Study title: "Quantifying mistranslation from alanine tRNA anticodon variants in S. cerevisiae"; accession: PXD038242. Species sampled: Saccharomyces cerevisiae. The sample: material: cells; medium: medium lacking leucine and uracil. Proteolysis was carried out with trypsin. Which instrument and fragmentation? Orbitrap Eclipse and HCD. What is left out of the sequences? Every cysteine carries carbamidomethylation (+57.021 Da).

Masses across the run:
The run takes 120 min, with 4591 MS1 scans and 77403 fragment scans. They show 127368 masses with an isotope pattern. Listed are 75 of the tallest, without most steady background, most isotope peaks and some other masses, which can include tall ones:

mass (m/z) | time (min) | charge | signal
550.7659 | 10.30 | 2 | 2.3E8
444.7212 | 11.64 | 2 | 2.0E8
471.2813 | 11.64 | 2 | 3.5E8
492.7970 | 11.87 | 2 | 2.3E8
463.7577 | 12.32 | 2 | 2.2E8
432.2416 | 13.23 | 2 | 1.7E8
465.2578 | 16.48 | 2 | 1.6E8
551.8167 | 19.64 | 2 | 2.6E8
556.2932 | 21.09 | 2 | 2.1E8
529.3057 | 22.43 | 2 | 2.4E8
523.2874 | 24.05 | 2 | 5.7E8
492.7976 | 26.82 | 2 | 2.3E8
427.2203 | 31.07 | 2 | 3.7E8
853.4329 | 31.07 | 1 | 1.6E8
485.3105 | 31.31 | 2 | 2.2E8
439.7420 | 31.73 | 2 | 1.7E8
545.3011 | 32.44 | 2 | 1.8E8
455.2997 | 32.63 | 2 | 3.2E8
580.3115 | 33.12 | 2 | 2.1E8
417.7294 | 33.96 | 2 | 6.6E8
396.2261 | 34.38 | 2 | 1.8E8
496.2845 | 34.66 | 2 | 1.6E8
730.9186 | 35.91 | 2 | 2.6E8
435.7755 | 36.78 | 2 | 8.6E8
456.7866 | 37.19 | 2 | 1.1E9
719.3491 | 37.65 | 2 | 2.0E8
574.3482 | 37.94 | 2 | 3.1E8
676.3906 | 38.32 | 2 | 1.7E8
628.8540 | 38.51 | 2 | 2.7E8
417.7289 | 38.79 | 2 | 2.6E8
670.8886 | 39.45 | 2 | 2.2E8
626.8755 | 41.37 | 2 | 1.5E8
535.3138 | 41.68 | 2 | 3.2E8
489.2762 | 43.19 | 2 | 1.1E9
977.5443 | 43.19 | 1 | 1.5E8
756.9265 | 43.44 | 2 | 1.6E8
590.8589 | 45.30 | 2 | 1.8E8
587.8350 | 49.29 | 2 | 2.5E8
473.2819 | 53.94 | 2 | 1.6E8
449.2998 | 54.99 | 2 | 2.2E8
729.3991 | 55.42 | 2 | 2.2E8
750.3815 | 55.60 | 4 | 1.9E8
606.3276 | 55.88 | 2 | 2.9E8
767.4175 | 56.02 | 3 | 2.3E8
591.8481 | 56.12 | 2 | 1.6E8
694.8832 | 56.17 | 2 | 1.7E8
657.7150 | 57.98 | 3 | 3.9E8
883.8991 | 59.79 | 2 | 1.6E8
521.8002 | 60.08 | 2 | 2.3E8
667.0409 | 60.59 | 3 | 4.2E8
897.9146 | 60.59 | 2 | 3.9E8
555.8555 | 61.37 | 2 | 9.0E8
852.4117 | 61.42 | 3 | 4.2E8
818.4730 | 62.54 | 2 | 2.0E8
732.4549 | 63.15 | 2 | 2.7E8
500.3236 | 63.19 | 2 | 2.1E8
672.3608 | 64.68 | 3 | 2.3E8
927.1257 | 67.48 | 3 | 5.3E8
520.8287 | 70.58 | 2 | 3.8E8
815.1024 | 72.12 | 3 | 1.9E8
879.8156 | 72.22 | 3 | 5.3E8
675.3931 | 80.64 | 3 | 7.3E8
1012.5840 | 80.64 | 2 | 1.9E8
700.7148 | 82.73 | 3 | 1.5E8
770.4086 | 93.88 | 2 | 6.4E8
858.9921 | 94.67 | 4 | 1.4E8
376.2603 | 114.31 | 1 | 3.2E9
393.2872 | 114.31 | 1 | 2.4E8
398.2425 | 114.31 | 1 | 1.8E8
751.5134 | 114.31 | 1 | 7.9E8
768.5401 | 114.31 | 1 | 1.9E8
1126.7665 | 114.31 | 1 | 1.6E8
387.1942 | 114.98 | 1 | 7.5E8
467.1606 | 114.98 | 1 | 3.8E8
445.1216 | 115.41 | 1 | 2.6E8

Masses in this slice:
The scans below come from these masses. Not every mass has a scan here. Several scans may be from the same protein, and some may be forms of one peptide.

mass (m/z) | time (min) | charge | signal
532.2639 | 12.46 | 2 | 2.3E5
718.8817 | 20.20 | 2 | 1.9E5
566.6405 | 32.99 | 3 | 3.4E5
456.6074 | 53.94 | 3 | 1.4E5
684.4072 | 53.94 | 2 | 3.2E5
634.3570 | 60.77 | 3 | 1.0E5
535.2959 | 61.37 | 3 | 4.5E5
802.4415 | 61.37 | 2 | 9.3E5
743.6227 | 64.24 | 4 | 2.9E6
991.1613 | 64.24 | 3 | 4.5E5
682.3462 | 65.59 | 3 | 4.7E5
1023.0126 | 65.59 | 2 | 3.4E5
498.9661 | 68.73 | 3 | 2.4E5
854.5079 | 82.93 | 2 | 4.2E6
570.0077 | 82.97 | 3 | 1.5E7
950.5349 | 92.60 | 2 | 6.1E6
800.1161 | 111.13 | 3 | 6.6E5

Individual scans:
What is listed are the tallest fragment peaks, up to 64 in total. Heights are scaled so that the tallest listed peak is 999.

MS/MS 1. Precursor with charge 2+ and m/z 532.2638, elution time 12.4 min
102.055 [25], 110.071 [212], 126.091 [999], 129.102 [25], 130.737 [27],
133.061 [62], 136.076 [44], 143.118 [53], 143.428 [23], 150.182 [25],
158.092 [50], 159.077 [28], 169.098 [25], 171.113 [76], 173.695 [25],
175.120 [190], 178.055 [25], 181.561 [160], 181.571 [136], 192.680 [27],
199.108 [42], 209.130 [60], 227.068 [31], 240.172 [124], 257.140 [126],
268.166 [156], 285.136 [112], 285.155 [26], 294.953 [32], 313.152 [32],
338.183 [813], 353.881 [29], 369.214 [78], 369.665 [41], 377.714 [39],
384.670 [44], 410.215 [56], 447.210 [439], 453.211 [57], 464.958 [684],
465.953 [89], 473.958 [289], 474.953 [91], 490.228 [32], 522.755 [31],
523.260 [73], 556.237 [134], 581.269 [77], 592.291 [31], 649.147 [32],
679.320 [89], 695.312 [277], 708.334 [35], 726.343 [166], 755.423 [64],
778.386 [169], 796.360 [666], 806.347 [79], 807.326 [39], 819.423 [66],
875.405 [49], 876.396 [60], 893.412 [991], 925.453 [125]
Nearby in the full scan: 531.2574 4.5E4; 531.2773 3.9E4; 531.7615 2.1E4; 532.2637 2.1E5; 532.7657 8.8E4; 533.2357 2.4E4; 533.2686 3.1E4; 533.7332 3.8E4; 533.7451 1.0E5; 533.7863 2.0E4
Best hit: K(ac)PTNQDYR (moderate) / (ac)-KPTNQDYR (very weak)
The site of the modification is ambiguous.
Source protein: Chromatin structure-remodeling complex subunit RSC1 (RSC1, P53236)
Identified fragments for the first candidate: 126.091 is immonium K(ac)-17 | 136.076 is immonium Y | 143.118 is a1 | 158.092 is y1-17 | 171.113 is PT-28 internal | 175.120 is y1 | 199.108 is PT internal | 240.172 is a2 | 268.166 is b2 | 313.152 is PTN internal | 338.183 is y2 | 369.214 is b3 | 447.210 is y7^2 | 453.211 is y3 | 523.260 is parent-18^2 | 556.237 is PTNQD internal | 581.269 is y4 | 695.312 is y5 | 708.334 is b6-18 | 726.343 is b6 | 796.360 is y6 | 875.405 is y7-18 | 893.412 is y7

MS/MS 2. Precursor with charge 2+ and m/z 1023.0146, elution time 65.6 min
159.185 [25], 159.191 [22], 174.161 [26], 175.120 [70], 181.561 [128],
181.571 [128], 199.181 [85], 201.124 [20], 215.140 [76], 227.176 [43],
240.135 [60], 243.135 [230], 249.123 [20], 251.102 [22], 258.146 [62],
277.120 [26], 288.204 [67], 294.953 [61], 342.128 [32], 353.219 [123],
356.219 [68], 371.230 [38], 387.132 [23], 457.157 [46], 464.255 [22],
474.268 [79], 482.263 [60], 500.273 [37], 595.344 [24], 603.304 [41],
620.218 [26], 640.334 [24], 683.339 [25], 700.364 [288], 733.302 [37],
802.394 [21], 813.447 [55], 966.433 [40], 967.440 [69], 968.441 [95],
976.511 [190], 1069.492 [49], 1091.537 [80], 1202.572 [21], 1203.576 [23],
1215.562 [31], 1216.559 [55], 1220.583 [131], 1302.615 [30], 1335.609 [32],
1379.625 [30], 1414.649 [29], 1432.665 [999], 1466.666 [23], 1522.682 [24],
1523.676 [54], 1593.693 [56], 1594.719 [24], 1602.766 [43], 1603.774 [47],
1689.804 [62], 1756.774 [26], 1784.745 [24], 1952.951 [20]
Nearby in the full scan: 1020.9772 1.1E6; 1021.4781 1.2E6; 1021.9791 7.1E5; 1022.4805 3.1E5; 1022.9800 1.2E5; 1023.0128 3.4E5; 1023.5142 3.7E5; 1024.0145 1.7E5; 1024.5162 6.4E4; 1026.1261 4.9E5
Best hit: IELSK(ac)PDEDYLPEGELR (very strong)
Source protein: Chromatin structure-remodeling complex subunit RSC1 (RSC1, P53236)
Identified fragments: 175.120 is y1 | 201.124 is LS internal | 215.140 is a2 | 240.135 is SK(ac)-18 internal | 243.135 is b2 | 258.146 is SK(ac) internal | 288.204 is y2 | 342.128 is PDE internal | 353.219 is LSK(ac)-18 internal | 356.219 is b3 | 371.230 is LSK(ac) internal | 457.157 is PDED internal | 474.268 is y4 | 500.273 is ELSK(ac) internal | 595.344 is b5-18 | 620.218 is PDEDY internal | 683.339 is y6-17 | 700.364 is y6 | 733.302 is PDEDYL internal | 813.447 is y7 | 976.511 is y8 | 1091.537 is y9 | 1202.572 is y10-18 | 1203.576 is y10-18 13C | 1220.583 is y10 | 1335.609 is y11 | 1414.649 is y12-18 | 1432.665 is y12 | 1602.766 is y13 | 1603.774 is y13 13C | 1689.804 is y14

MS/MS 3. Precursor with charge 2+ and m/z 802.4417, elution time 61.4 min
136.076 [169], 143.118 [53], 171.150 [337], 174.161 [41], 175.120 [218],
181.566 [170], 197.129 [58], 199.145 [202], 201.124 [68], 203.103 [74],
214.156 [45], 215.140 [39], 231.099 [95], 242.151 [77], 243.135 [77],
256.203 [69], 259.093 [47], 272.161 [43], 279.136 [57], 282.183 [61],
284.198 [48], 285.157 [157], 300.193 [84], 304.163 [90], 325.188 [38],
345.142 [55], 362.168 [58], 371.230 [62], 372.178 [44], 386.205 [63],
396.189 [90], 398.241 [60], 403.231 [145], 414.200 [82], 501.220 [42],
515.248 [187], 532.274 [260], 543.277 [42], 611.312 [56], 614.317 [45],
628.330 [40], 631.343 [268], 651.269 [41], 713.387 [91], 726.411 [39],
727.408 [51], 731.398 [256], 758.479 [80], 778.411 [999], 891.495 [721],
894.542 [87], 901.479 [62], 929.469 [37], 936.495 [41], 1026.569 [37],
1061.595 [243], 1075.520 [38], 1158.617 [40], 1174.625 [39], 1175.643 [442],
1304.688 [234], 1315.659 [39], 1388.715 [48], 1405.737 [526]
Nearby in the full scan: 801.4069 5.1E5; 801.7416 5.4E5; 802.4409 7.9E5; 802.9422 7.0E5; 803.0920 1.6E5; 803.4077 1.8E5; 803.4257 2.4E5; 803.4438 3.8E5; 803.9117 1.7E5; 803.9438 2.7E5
Best hit: VVTENK(ac)IFVEVER (very strong)
Source protein: 26S proteasome regulatory subunit RPN5 (RPN5, Q12250)
Identified fragments: 143.118 is immonium K(ac) | 171.150 is a2 | 175.120 is y1 | 199.145 is b2 | 201.124 is VT internal | 203.103 is TE-28 internal | 231.099 is TE internal | 256.203 is K(ac)I-28 internal | 282.183 is b3-18 | 284.198 is K(ac)I internal | 285.157 is NK(ac) internal | 300.193 is b3 | 304.163 is y2 | 345.142 is TEN internal | 386.205 is y3-17 | 396.189 is ENK(ac)-18 internal | 398.241 is NK(ac)I internal | 403.231 is y3 | 414.200 is ENK(ac) internal | 515.248 is y4-17 | 532.274 is y4 | 543.277 is b5 | 614.317 is y5-17 | 631.343 is y5 | 713.387 is b6 | 778.411 is y6 | 891.495 is y7 | 1061.595 is y8 | 1158.617 is y9-17 | 1175.643 is y9 | 1304.688 is y10 | 1388.715 is y11-17 | 1405.737 is y11

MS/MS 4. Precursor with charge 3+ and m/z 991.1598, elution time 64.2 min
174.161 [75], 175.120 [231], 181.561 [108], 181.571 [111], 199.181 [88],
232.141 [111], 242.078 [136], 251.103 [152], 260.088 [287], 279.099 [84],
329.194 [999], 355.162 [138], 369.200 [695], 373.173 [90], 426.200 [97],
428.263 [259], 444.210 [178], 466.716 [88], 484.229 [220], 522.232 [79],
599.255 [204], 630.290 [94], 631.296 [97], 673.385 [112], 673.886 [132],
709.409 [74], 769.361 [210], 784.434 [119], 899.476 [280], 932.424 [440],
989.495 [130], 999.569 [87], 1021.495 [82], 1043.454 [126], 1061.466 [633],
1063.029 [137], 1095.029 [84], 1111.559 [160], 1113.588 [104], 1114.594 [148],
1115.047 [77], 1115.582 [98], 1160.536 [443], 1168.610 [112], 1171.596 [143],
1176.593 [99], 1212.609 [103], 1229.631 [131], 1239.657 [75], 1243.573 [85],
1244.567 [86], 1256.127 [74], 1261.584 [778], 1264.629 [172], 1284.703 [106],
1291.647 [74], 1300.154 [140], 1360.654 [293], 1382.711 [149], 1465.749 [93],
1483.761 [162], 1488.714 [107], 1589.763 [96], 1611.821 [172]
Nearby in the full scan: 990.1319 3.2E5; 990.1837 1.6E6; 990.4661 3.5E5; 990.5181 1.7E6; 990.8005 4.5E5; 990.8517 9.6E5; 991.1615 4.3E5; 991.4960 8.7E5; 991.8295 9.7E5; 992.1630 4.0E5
Best hit: DGSLAWLRPDTK(ac)TQVTVEYK(ac)DDHGR (strong)
Source protein: S-adenosylmethionine synthase 1 (SAM1, P10659)
Identified fragments: 175.120 is y1 | 232.141 is y2 | 242.078 is b3-18 | 260.088 is b3 | 355.162 is b4-18 | 369.200 is y3 | 373.173 is b4 | 426.200 is b5-18 | 444.210 is b5 | 466.716 is y7^2 | 484.229 is y4 | 522.232 is y8-18^2 | 599.255 is y5 | 630.290 is b6 | 631.296 is y10^2 | 769.361 is y6 | 899.476 is b8 | 932.424 is y7 | 1043.454 is y8-18 | 1061.466 is y8 | 1111.559 is b10 | 1115.047 is y18^2 | 1160.536 is y9 | 1171.596 is y19^2 | 1212.609 is b11 | 1243.573 is y10-18 | 1244.567 is y10-17 | 1256.127 is y20-17^2 | 1261.584 is y10 | 1264.629 is y20^2 | 1291.647 is y21-17^2 | 1300.154 is y21^2 | 1360.654 is y11 | 1382.711 is b12 | 1465.749 is b13-18 | 1483.761 is b13 | 1488.714 is y12 | 1589.763 is y13 | 1611.821 is b14

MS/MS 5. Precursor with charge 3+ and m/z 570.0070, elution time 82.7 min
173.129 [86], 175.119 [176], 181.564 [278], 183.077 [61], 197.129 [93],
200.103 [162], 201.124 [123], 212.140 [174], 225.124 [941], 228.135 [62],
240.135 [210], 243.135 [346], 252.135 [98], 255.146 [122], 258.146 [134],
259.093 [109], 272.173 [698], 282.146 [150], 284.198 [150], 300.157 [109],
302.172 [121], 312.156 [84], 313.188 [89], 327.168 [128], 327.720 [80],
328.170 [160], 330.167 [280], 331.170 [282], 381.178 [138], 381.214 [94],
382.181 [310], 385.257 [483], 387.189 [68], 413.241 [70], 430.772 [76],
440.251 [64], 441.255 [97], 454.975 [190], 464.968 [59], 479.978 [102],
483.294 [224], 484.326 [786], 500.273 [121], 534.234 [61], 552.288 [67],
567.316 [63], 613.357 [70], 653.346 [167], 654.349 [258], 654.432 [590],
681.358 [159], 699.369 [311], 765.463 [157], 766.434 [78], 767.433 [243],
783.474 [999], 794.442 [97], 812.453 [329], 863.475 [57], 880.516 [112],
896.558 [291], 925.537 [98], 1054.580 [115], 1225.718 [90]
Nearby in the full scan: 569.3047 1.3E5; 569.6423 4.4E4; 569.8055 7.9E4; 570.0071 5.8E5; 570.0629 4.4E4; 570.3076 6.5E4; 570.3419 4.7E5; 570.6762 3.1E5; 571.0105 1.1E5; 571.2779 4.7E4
Best hit: AQLK(ac)SEIIEK(ac)VIPR (strong)
Source protein: S-adenosylmethionine synthase 1 (SAM1, P10659)
Identified fragments: 175.119 is y1 | 183.077 is b2-17 | 200.103 is b2 | 225.124 is EI-18 internal | 240.135 is K(ac)S-18 internal | 243.135 is EI internal | 255.146 is y2-17 | 258.146 is K(ac)S internal | 272.173 is y2 | 282.146 is EK(ac)-18 internal | 284.198 is LK(ac) internal | 300.157 is EK(ac) internal | 312.156 is SEI-18 internal | 313.188 is b3 | 327.720 is y5^2 | 330.167 is SEI internal | 385.257 is y3 | 387.189 is K(ac)SE internal | 413.241 is IEK(ac) internal | 483.294 is b4 | 484.326 is y4 | 500.273 is LK(ac)SE internal | 613.357 is y10^2 | 654.432 is y5 | 681.358 is b6-18 | 699.369 is b6 | 765.463 is y6-18 | 783.474 is y6 | 794.442 is b7-18 | 812.453 is b7 | 896.558 is y7 | 925.537 is b8 | 1054.580 is b9 | 1225.718 is y10

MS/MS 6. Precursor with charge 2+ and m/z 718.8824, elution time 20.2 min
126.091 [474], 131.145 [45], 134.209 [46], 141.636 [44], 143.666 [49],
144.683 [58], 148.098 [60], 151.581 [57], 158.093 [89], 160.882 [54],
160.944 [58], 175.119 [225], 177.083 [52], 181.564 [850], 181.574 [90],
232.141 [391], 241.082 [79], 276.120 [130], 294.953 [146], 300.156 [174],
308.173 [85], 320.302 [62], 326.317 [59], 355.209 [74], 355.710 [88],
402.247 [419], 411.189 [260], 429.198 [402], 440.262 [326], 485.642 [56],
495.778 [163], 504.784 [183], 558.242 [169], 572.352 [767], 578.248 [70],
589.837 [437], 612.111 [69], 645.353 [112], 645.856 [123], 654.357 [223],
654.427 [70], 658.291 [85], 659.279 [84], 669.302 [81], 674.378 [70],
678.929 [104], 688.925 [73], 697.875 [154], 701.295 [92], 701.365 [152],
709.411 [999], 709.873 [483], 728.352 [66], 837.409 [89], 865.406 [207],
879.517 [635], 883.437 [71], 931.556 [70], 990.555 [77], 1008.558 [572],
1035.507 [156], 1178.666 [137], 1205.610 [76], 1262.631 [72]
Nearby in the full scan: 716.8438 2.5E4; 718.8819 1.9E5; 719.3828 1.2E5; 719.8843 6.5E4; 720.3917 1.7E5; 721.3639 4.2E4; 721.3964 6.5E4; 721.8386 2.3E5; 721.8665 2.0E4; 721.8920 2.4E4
Best hit: none found

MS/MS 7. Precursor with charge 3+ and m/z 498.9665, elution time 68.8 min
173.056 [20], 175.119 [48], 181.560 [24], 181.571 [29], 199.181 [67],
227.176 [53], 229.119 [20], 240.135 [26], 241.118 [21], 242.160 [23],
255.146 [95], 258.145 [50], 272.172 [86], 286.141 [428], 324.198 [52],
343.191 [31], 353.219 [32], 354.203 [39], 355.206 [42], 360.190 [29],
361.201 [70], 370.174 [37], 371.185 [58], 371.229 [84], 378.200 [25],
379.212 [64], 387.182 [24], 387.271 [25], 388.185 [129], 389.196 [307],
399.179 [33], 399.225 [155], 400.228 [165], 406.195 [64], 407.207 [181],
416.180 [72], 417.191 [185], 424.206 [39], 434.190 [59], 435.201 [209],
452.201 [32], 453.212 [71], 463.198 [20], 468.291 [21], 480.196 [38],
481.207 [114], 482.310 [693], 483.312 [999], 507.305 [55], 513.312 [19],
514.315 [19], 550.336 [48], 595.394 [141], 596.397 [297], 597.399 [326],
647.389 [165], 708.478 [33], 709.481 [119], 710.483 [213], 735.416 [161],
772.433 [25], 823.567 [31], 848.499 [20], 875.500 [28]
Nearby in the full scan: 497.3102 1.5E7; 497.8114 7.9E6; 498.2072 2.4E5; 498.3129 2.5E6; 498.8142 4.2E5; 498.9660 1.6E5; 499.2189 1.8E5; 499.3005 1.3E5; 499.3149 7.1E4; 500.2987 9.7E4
Best hit: GRPPVIDLPYVLR (strong)
Source protein: Chromatin structure-remodeling complex subunit RSC1 (RSC1, P53236)
Identified fragments: 175.119 is y1 | 324.198 is y5^2 | 387.271 is y3 | 507.305 is b5 | 550.336 is y4 | 647.389 is y5 | 735.416 is b7 | 848.499 is b8 | 875.500 is y7

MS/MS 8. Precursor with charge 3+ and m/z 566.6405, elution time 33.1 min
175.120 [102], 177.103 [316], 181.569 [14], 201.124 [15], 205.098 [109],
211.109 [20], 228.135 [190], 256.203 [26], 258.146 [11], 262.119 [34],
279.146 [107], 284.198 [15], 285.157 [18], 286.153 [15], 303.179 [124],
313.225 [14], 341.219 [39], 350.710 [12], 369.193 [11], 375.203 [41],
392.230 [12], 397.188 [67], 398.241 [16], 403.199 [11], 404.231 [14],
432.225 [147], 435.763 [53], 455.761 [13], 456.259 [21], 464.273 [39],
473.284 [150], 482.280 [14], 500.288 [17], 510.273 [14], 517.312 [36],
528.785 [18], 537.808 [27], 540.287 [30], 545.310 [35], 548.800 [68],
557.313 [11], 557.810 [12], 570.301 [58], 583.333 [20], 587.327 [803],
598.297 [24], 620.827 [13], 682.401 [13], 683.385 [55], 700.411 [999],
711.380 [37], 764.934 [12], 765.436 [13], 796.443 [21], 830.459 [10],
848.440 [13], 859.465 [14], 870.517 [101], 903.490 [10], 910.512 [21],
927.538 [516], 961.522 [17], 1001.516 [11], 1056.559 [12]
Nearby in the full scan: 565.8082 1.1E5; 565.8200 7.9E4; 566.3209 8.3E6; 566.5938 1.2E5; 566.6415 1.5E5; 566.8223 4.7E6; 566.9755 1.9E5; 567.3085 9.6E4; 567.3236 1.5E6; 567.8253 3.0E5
Best hit: K(ac)SVTPSPYNVTK(ac)HR (weak)
Source protein: Axial budding pattern protein 2 (AXL2, P38928), if the peptide is right
Identified fragments: 175.120 is y1 | 258.146 is b2 | 464.273 is y3-18 | 482.280 is y3 | 528.785 is y8^2 | 583.333 is y4 | 620.827 is y10^2 | 682.401 is y5 | 796.443 is y6 | 1056.559 is y8

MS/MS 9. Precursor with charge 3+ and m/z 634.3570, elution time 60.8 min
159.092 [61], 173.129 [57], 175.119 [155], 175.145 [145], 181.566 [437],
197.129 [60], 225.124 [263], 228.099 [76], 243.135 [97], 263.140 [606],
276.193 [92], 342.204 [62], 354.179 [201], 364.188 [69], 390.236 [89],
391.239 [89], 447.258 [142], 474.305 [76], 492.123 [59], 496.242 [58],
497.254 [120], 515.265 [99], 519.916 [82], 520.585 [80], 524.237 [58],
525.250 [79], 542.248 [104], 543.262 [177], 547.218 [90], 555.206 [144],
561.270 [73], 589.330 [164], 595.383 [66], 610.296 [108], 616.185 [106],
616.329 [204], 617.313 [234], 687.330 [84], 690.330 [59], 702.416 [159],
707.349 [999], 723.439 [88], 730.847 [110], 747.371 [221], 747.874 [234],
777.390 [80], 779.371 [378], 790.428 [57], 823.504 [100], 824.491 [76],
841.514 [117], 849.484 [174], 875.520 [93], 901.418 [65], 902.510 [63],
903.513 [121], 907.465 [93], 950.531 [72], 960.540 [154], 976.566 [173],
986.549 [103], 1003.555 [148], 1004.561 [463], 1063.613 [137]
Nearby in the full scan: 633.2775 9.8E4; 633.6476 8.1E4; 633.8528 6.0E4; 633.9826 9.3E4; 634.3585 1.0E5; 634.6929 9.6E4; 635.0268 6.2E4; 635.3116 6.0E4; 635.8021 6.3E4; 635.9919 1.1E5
Best hit: LPTLK(ac)QTK(ac)SIPSSNFR (strong)
Source protein: Chromatin structure-remodeling complex subunit RSC1 (RSC1, P53236)
Identified fragments: 175.119 is y1 | 354.179 is y6^2 | 595.383 is b5 | 610.296 is y5 | 707.349 is y6 | 723.439 is b6 | 824.491 is b7 | 907.465 is y8 | 1063.613 is b9-18

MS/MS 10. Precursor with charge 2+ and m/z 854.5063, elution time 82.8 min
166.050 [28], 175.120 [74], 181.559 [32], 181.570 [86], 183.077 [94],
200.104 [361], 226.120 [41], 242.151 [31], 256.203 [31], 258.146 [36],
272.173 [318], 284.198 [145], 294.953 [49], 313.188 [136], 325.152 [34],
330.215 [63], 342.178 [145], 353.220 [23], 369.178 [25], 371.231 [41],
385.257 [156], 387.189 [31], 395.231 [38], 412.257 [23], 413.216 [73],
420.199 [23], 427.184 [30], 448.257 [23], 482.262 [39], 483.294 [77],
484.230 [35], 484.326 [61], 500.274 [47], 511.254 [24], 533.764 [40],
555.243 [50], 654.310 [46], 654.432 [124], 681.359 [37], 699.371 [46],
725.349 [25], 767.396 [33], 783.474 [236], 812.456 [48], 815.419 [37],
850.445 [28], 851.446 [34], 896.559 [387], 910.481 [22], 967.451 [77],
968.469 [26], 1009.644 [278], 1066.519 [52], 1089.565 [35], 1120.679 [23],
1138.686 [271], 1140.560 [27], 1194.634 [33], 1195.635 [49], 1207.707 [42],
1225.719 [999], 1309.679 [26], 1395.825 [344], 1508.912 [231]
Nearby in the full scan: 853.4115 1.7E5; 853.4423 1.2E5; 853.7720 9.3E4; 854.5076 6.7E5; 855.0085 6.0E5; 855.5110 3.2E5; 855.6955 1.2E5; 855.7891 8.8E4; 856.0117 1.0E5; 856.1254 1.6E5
The same neutral mass as scan 5, in a different charge state and at about the same time. Shared peaks include that scan's y1, y2, y3, y4, y5, y6, y7 and y10.
Best hit: AQLK(ac)SEIIEK(ac)VIPR (strong)
Source protein: S-adenosylmethionine synthase 1 (SAM1, P10659)
Identified fragments: 175.120 is y1 | 183.077 is b2-17 | 200.104 is b2 | 242.151 is QL internal | 256.203 is LK(ac)-28 internal | 258.146 is K(ac)S internal | 272.173 is y2 | 284.198 is LK(ac) internal | 313.188 is b3 | 353.220 is LK(ac)S-18 internal | 369.178 is K(ac)SE-18 internal | 371.231 is LK(ac)S internal | 385.257 is y3 | 387.189 is K(ac)SE internal | 412.257 is QLK(ac) internal | 483.294 is b4 | 484.326 is y4 | 500.274 is LK(ac)SE internal | 654.432 is y5 | 681.359 is b6-18 | 699.371 is b6 | 783.474 is y6 | 812.456 is b7 | 896.559 is y7 | 1009.644 is y8 | 1120.679 is y9-18 | 1138.686 is y9 | 1207.707 is y10-18 | 1225.719 is y10 | 1395.825 is y11 | 1508.912 is y12

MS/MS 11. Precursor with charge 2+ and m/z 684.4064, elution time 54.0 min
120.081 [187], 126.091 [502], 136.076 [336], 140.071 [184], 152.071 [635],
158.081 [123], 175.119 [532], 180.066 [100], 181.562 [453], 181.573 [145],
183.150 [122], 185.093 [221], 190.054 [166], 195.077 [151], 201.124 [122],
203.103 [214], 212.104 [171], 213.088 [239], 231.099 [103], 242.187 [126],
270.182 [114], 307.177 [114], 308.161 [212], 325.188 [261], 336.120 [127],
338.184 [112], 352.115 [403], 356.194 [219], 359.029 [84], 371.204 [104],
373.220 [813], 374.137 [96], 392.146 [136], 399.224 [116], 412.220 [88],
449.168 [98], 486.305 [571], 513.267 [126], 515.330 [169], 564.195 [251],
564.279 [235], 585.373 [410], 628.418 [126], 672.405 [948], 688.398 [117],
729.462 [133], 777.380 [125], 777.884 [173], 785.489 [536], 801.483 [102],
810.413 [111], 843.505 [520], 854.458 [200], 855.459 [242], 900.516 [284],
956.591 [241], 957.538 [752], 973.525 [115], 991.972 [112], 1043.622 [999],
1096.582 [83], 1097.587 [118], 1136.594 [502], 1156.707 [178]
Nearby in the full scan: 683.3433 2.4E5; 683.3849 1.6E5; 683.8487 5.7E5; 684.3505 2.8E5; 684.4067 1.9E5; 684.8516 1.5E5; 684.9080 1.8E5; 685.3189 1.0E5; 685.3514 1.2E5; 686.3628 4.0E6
Best hit: NPISLNTLK(ac)K(ac)R (strong)
Source protein: Chromatin structure-remodeling complex subunit RSC1 (RSC1, P53236)
Identified fragments: 126.091 is immonium K(ac)-17 | 175.119 is y1 | 195.077 is b2-17 | 212.104 is b2 | 307.177 is b3-18 | 308.161 is b3-17 | 325.188 is b3 | 412.220 is b4 | 515.330 is y3 | 628.418 is y4 | 729.462 is y5 | 843.505 is y6 | 956.591 is y7 | 1043.622 is y8 | 1156.707 is y9

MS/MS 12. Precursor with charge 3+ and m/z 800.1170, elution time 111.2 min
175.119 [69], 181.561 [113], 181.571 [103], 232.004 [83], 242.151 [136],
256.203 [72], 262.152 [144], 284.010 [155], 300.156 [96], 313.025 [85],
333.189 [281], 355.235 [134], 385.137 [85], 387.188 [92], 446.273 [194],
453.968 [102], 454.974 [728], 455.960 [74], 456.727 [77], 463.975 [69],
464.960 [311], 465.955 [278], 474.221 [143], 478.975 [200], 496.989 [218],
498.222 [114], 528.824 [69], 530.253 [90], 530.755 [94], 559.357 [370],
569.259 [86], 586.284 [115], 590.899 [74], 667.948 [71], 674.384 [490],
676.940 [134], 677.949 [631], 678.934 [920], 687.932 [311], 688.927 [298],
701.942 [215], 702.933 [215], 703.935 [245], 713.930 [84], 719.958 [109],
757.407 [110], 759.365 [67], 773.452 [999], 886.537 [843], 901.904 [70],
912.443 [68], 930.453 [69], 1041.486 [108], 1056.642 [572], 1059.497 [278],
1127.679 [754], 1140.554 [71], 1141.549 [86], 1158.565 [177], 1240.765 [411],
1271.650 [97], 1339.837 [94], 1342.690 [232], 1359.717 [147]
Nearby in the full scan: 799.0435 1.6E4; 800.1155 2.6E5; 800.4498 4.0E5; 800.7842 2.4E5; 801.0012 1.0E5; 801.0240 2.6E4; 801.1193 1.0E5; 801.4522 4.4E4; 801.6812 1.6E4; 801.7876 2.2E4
Best hit: QASDLASSK(ac)EVLAK(ac)IVDLLASR (strong)
Source protein: 26S proteasome regulatory subunit RPN5 (RPN5, Q12250)
Identified fragments: 175.119 is y1 | 242.151 is AK(ac) internal | 262.152 is y2 | 300.156 is K(ac)E internal | 333.189 is y3 | 355.235 is LAK(ac) internal | 385.137 is b4-17 | 387.188 is SK(ac)E internal | 446.273 is y4 | 456.727 is b9-18^2 | 474.221 is SSK(ac)E internal | 498.222 is b5-17 | 528.824 is y9^2 | 530.253 is b10^2 | 530.755 is b10^2 13C | 559.357 is y5 | 569.259 is b6-17 | 586.284 is b6 | 674.384 is y6 | 773.452 is y7 | 886.537 is y8 | 912.443 is b9-18 | 930.453 is b9 | 1041.486 is b10-18 | 1056.642 is y9 | 1059.497 is b10 | 1127.679 is y10 | 1140.554 is b11-18 | 1141.549 is b11-17 | 1158.565 is b11 | 1240.765 is y11 | 1271.650 is b12 | 1339.837 is y12 | 1342.690 is b13

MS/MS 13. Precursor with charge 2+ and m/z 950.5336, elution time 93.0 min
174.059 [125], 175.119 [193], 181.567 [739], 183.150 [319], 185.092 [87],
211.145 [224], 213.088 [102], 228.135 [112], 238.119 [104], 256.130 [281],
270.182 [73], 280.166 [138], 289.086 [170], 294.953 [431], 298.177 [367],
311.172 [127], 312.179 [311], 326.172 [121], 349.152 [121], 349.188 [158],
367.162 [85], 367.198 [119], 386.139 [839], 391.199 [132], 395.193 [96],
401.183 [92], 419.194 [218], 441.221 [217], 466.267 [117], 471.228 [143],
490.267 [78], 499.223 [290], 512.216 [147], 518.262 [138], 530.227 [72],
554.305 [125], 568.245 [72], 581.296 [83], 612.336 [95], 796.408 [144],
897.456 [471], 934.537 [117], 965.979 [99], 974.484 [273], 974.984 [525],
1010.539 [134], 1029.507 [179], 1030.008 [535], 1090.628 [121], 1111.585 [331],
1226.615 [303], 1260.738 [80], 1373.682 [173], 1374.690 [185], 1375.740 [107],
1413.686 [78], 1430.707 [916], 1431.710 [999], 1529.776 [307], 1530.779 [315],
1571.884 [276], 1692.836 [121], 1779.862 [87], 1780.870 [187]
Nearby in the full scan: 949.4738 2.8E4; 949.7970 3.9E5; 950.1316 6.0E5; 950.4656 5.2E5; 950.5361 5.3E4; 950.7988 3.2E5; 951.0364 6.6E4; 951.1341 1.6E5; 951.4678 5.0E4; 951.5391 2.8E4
Best hit: no confident match

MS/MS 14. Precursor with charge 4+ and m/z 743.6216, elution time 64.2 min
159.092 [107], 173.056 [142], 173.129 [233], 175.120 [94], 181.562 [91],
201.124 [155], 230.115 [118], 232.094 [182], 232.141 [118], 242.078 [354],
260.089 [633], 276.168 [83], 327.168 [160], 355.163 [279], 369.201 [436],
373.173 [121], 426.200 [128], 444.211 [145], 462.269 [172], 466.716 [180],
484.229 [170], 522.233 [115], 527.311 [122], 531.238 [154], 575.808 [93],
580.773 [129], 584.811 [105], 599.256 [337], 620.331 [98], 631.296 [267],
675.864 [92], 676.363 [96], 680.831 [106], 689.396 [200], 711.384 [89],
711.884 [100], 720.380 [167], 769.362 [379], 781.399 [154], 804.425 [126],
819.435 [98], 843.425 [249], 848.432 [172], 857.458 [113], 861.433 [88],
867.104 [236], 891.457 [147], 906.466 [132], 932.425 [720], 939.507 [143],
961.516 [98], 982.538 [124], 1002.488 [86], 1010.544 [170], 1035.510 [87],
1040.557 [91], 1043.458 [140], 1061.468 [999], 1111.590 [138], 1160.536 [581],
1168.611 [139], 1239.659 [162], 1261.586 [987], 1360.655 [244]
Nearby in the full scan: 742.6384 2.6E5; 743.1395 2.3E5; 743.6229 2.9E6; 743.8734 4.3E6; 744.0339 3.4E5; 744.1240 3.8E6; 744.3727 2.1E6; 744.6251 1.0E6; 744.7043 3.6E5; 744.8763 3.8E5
Same neutral mass as scan 4, in a different charge state and at about the same time. The peaks in common include scan 4's y6, y7, y7^2, y8, y9, y10, y10^2 and y11.
Best hit: DGSLAWLRPDTK(ac)TQVTVEYK(ac)DDHGR (strong)
Source protein: S-adenosylmethionine synthase 1 (SAM1, P10659)
Identified fragments: 159.092 is immonium W | 173.056 is b2 | 173.129 is SL-28 internal | 175.120 is y1 | 201.124 is SL internal | 230.115 is TQ internal | 232.094 is a3 | 232.141 is y2 | 242.078 is b3-18 | 260.089 is b3 | 355.163 is b4-18 | 369.201 is y3 | 373.173 is b4 | 426.200 is b5-18 | 444.211 is b5 | 466.716 is y7^2 | 484.229 is y4 | 522.233 is y8-18^2 | 527.311 is AWLR internal | 531.238 is y8^2 | 580.773 is y9^2 | 599.256 is y5 | 631.296 is y10^2 | 680.831 is y11^2 | 769.362 is y6 | 781.399 is y19^3 | 843.425 is y20^3 | 867.104 is y21^3 | 906.466 is b16^2 | 932.425 is y7 | 1043.458 is y8-18 | 1061.468 is y8 | 1160.536 is y9 | 1261.586 is y10 | 1360.655 is y11

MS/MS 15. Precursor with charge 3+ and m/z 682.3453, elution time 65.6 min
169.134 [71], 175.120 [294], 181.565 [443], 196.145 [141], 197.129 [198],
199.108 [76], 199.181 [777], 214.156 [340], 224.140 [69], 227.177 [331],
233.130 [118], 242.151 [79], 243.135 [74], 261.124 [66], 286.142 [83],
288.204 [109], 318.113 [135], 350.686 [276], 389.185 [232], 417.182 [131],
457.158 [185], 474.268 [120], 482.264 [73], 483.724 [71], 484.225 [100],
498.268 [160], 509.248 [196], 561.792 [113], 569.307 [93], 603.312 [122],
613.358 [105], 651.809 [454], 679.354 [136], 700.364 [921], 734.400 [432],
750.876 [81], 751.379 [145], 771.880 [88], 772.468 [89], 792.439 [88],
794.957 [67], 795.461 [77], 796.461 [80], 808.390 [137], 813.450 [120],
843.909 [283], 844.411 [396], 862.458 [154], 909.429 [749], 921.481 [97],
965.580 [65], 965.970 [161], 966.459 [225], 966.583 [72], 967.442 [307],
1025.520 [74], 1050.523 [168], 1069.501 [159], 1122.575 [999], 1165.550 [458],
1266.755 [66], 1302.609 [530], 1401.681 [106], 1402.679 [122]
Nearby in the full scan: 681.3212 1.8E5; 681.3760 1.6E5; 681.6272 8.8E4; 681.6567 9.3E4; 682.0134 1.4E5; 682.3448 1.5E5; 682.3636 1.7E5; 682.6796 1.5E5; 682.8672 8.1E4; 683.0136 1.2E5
Same neutral mass as scan 2, at another charge and at about the same time. Shared peaks include scan 2's b2, y1, y2, y4, y6 and y7.
Best hit: IELSK(ac)PDEDYLPEGELR (very strong)
Source protein: Chromatin structure-remodeling complex subunit RSC1 (RSC1, P53236)
Identified fragments: 175.120 is y1 | 243.135 is b2 | 288.204 is y2 | 350.686 is y6^2 | 474.268 is y4 | 603.312 is y5 | 613.358 is b5 | 700.364 is y6 | 813.450 is y7 | 966.459 is y16^2 | 1069.501 is b9
Likely co-fragmented peptide: QIPYQPWYLR/2 at m/z 682.37, with 242.151 is b2 | 734.400 is y5 | 862.458 is y6 | 1025.520 is y7 | 1122.575 is y8

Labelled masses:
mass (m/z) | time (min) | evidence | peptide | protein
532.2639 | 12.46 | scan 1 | K(ac)PTNQDYR (site uncertain) | RSC1
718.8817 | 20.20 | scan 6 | unknown | -
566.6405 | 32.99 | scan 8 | K(ac)SVTPSPYNVTK(ac)HR (only a guess) | AXL2, if the peptide is right
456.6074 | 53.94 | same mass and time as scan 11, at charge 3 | NPISLNTLK(ac)K(ac)R | RSC1
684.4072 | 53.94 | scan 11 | NPISLNTLK(ac)K(ac)R | RSC1
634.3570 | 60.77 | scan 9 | LPTLK(ac)QTK(ac)SIPSSNFR | RSC1
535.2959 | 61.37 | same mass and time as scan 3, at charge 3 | VVTENK(ac)IFVEVER | RPN5
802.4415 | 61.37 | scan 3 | VVTENK(ac)IFVEVER | RPN5
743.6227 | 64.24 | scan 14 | DGSLAWLRPDTK(ac)TQVTVEYK(ac)DDHGR | SAM1
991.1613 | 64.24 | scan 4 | DGSLAWLRPDTK(ac)TQVTVEYK(ac)DDHGR | SAM1
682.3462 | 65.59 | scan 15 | IELSK(ac)PDEDYLPEGELR | RSC1
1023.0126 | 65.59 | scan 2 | IELSK(ac)PDEDYLPEGELR | RSC1
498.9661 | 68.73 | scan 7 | GRPPVIDLPYVLR | RSC1
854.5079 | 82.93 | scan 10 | AQLK(ac)SEIIEK(ac)VIPR | SAM1
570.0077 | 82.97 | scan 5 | AQLK(ac)SEIIEK(ac)VIPR | SAM1
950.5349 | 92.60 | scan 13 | unknown | -
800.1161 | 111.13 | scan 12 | QASDLASSK(ac)EVLAK(ac)IVDLLASR | RPN5

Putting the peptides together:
- Scans 1, 2, 7, 9, 11 and 15: 5 peptides of Chromatin structure-remodeling complex subunit RSC1 (RSC1, P53236). These scans cover residues 53-63, 176-183, 228-240, 341-357 and 613-628 of its 928 residues.
- Scans 3 and 12: 2 peptides of 26S proteasome regulatory subunit RPN5 (RPN5, Q12250). These scans cover residues 48-69 and 124-136 of its 445 residues.
- Scans 4, 5, 10 and 14: 2 peptides of S-adenosylmethionine synthase 1 (SAM1, P10659). These scans cover residues 157-181 and 207-220 of its 382 residues.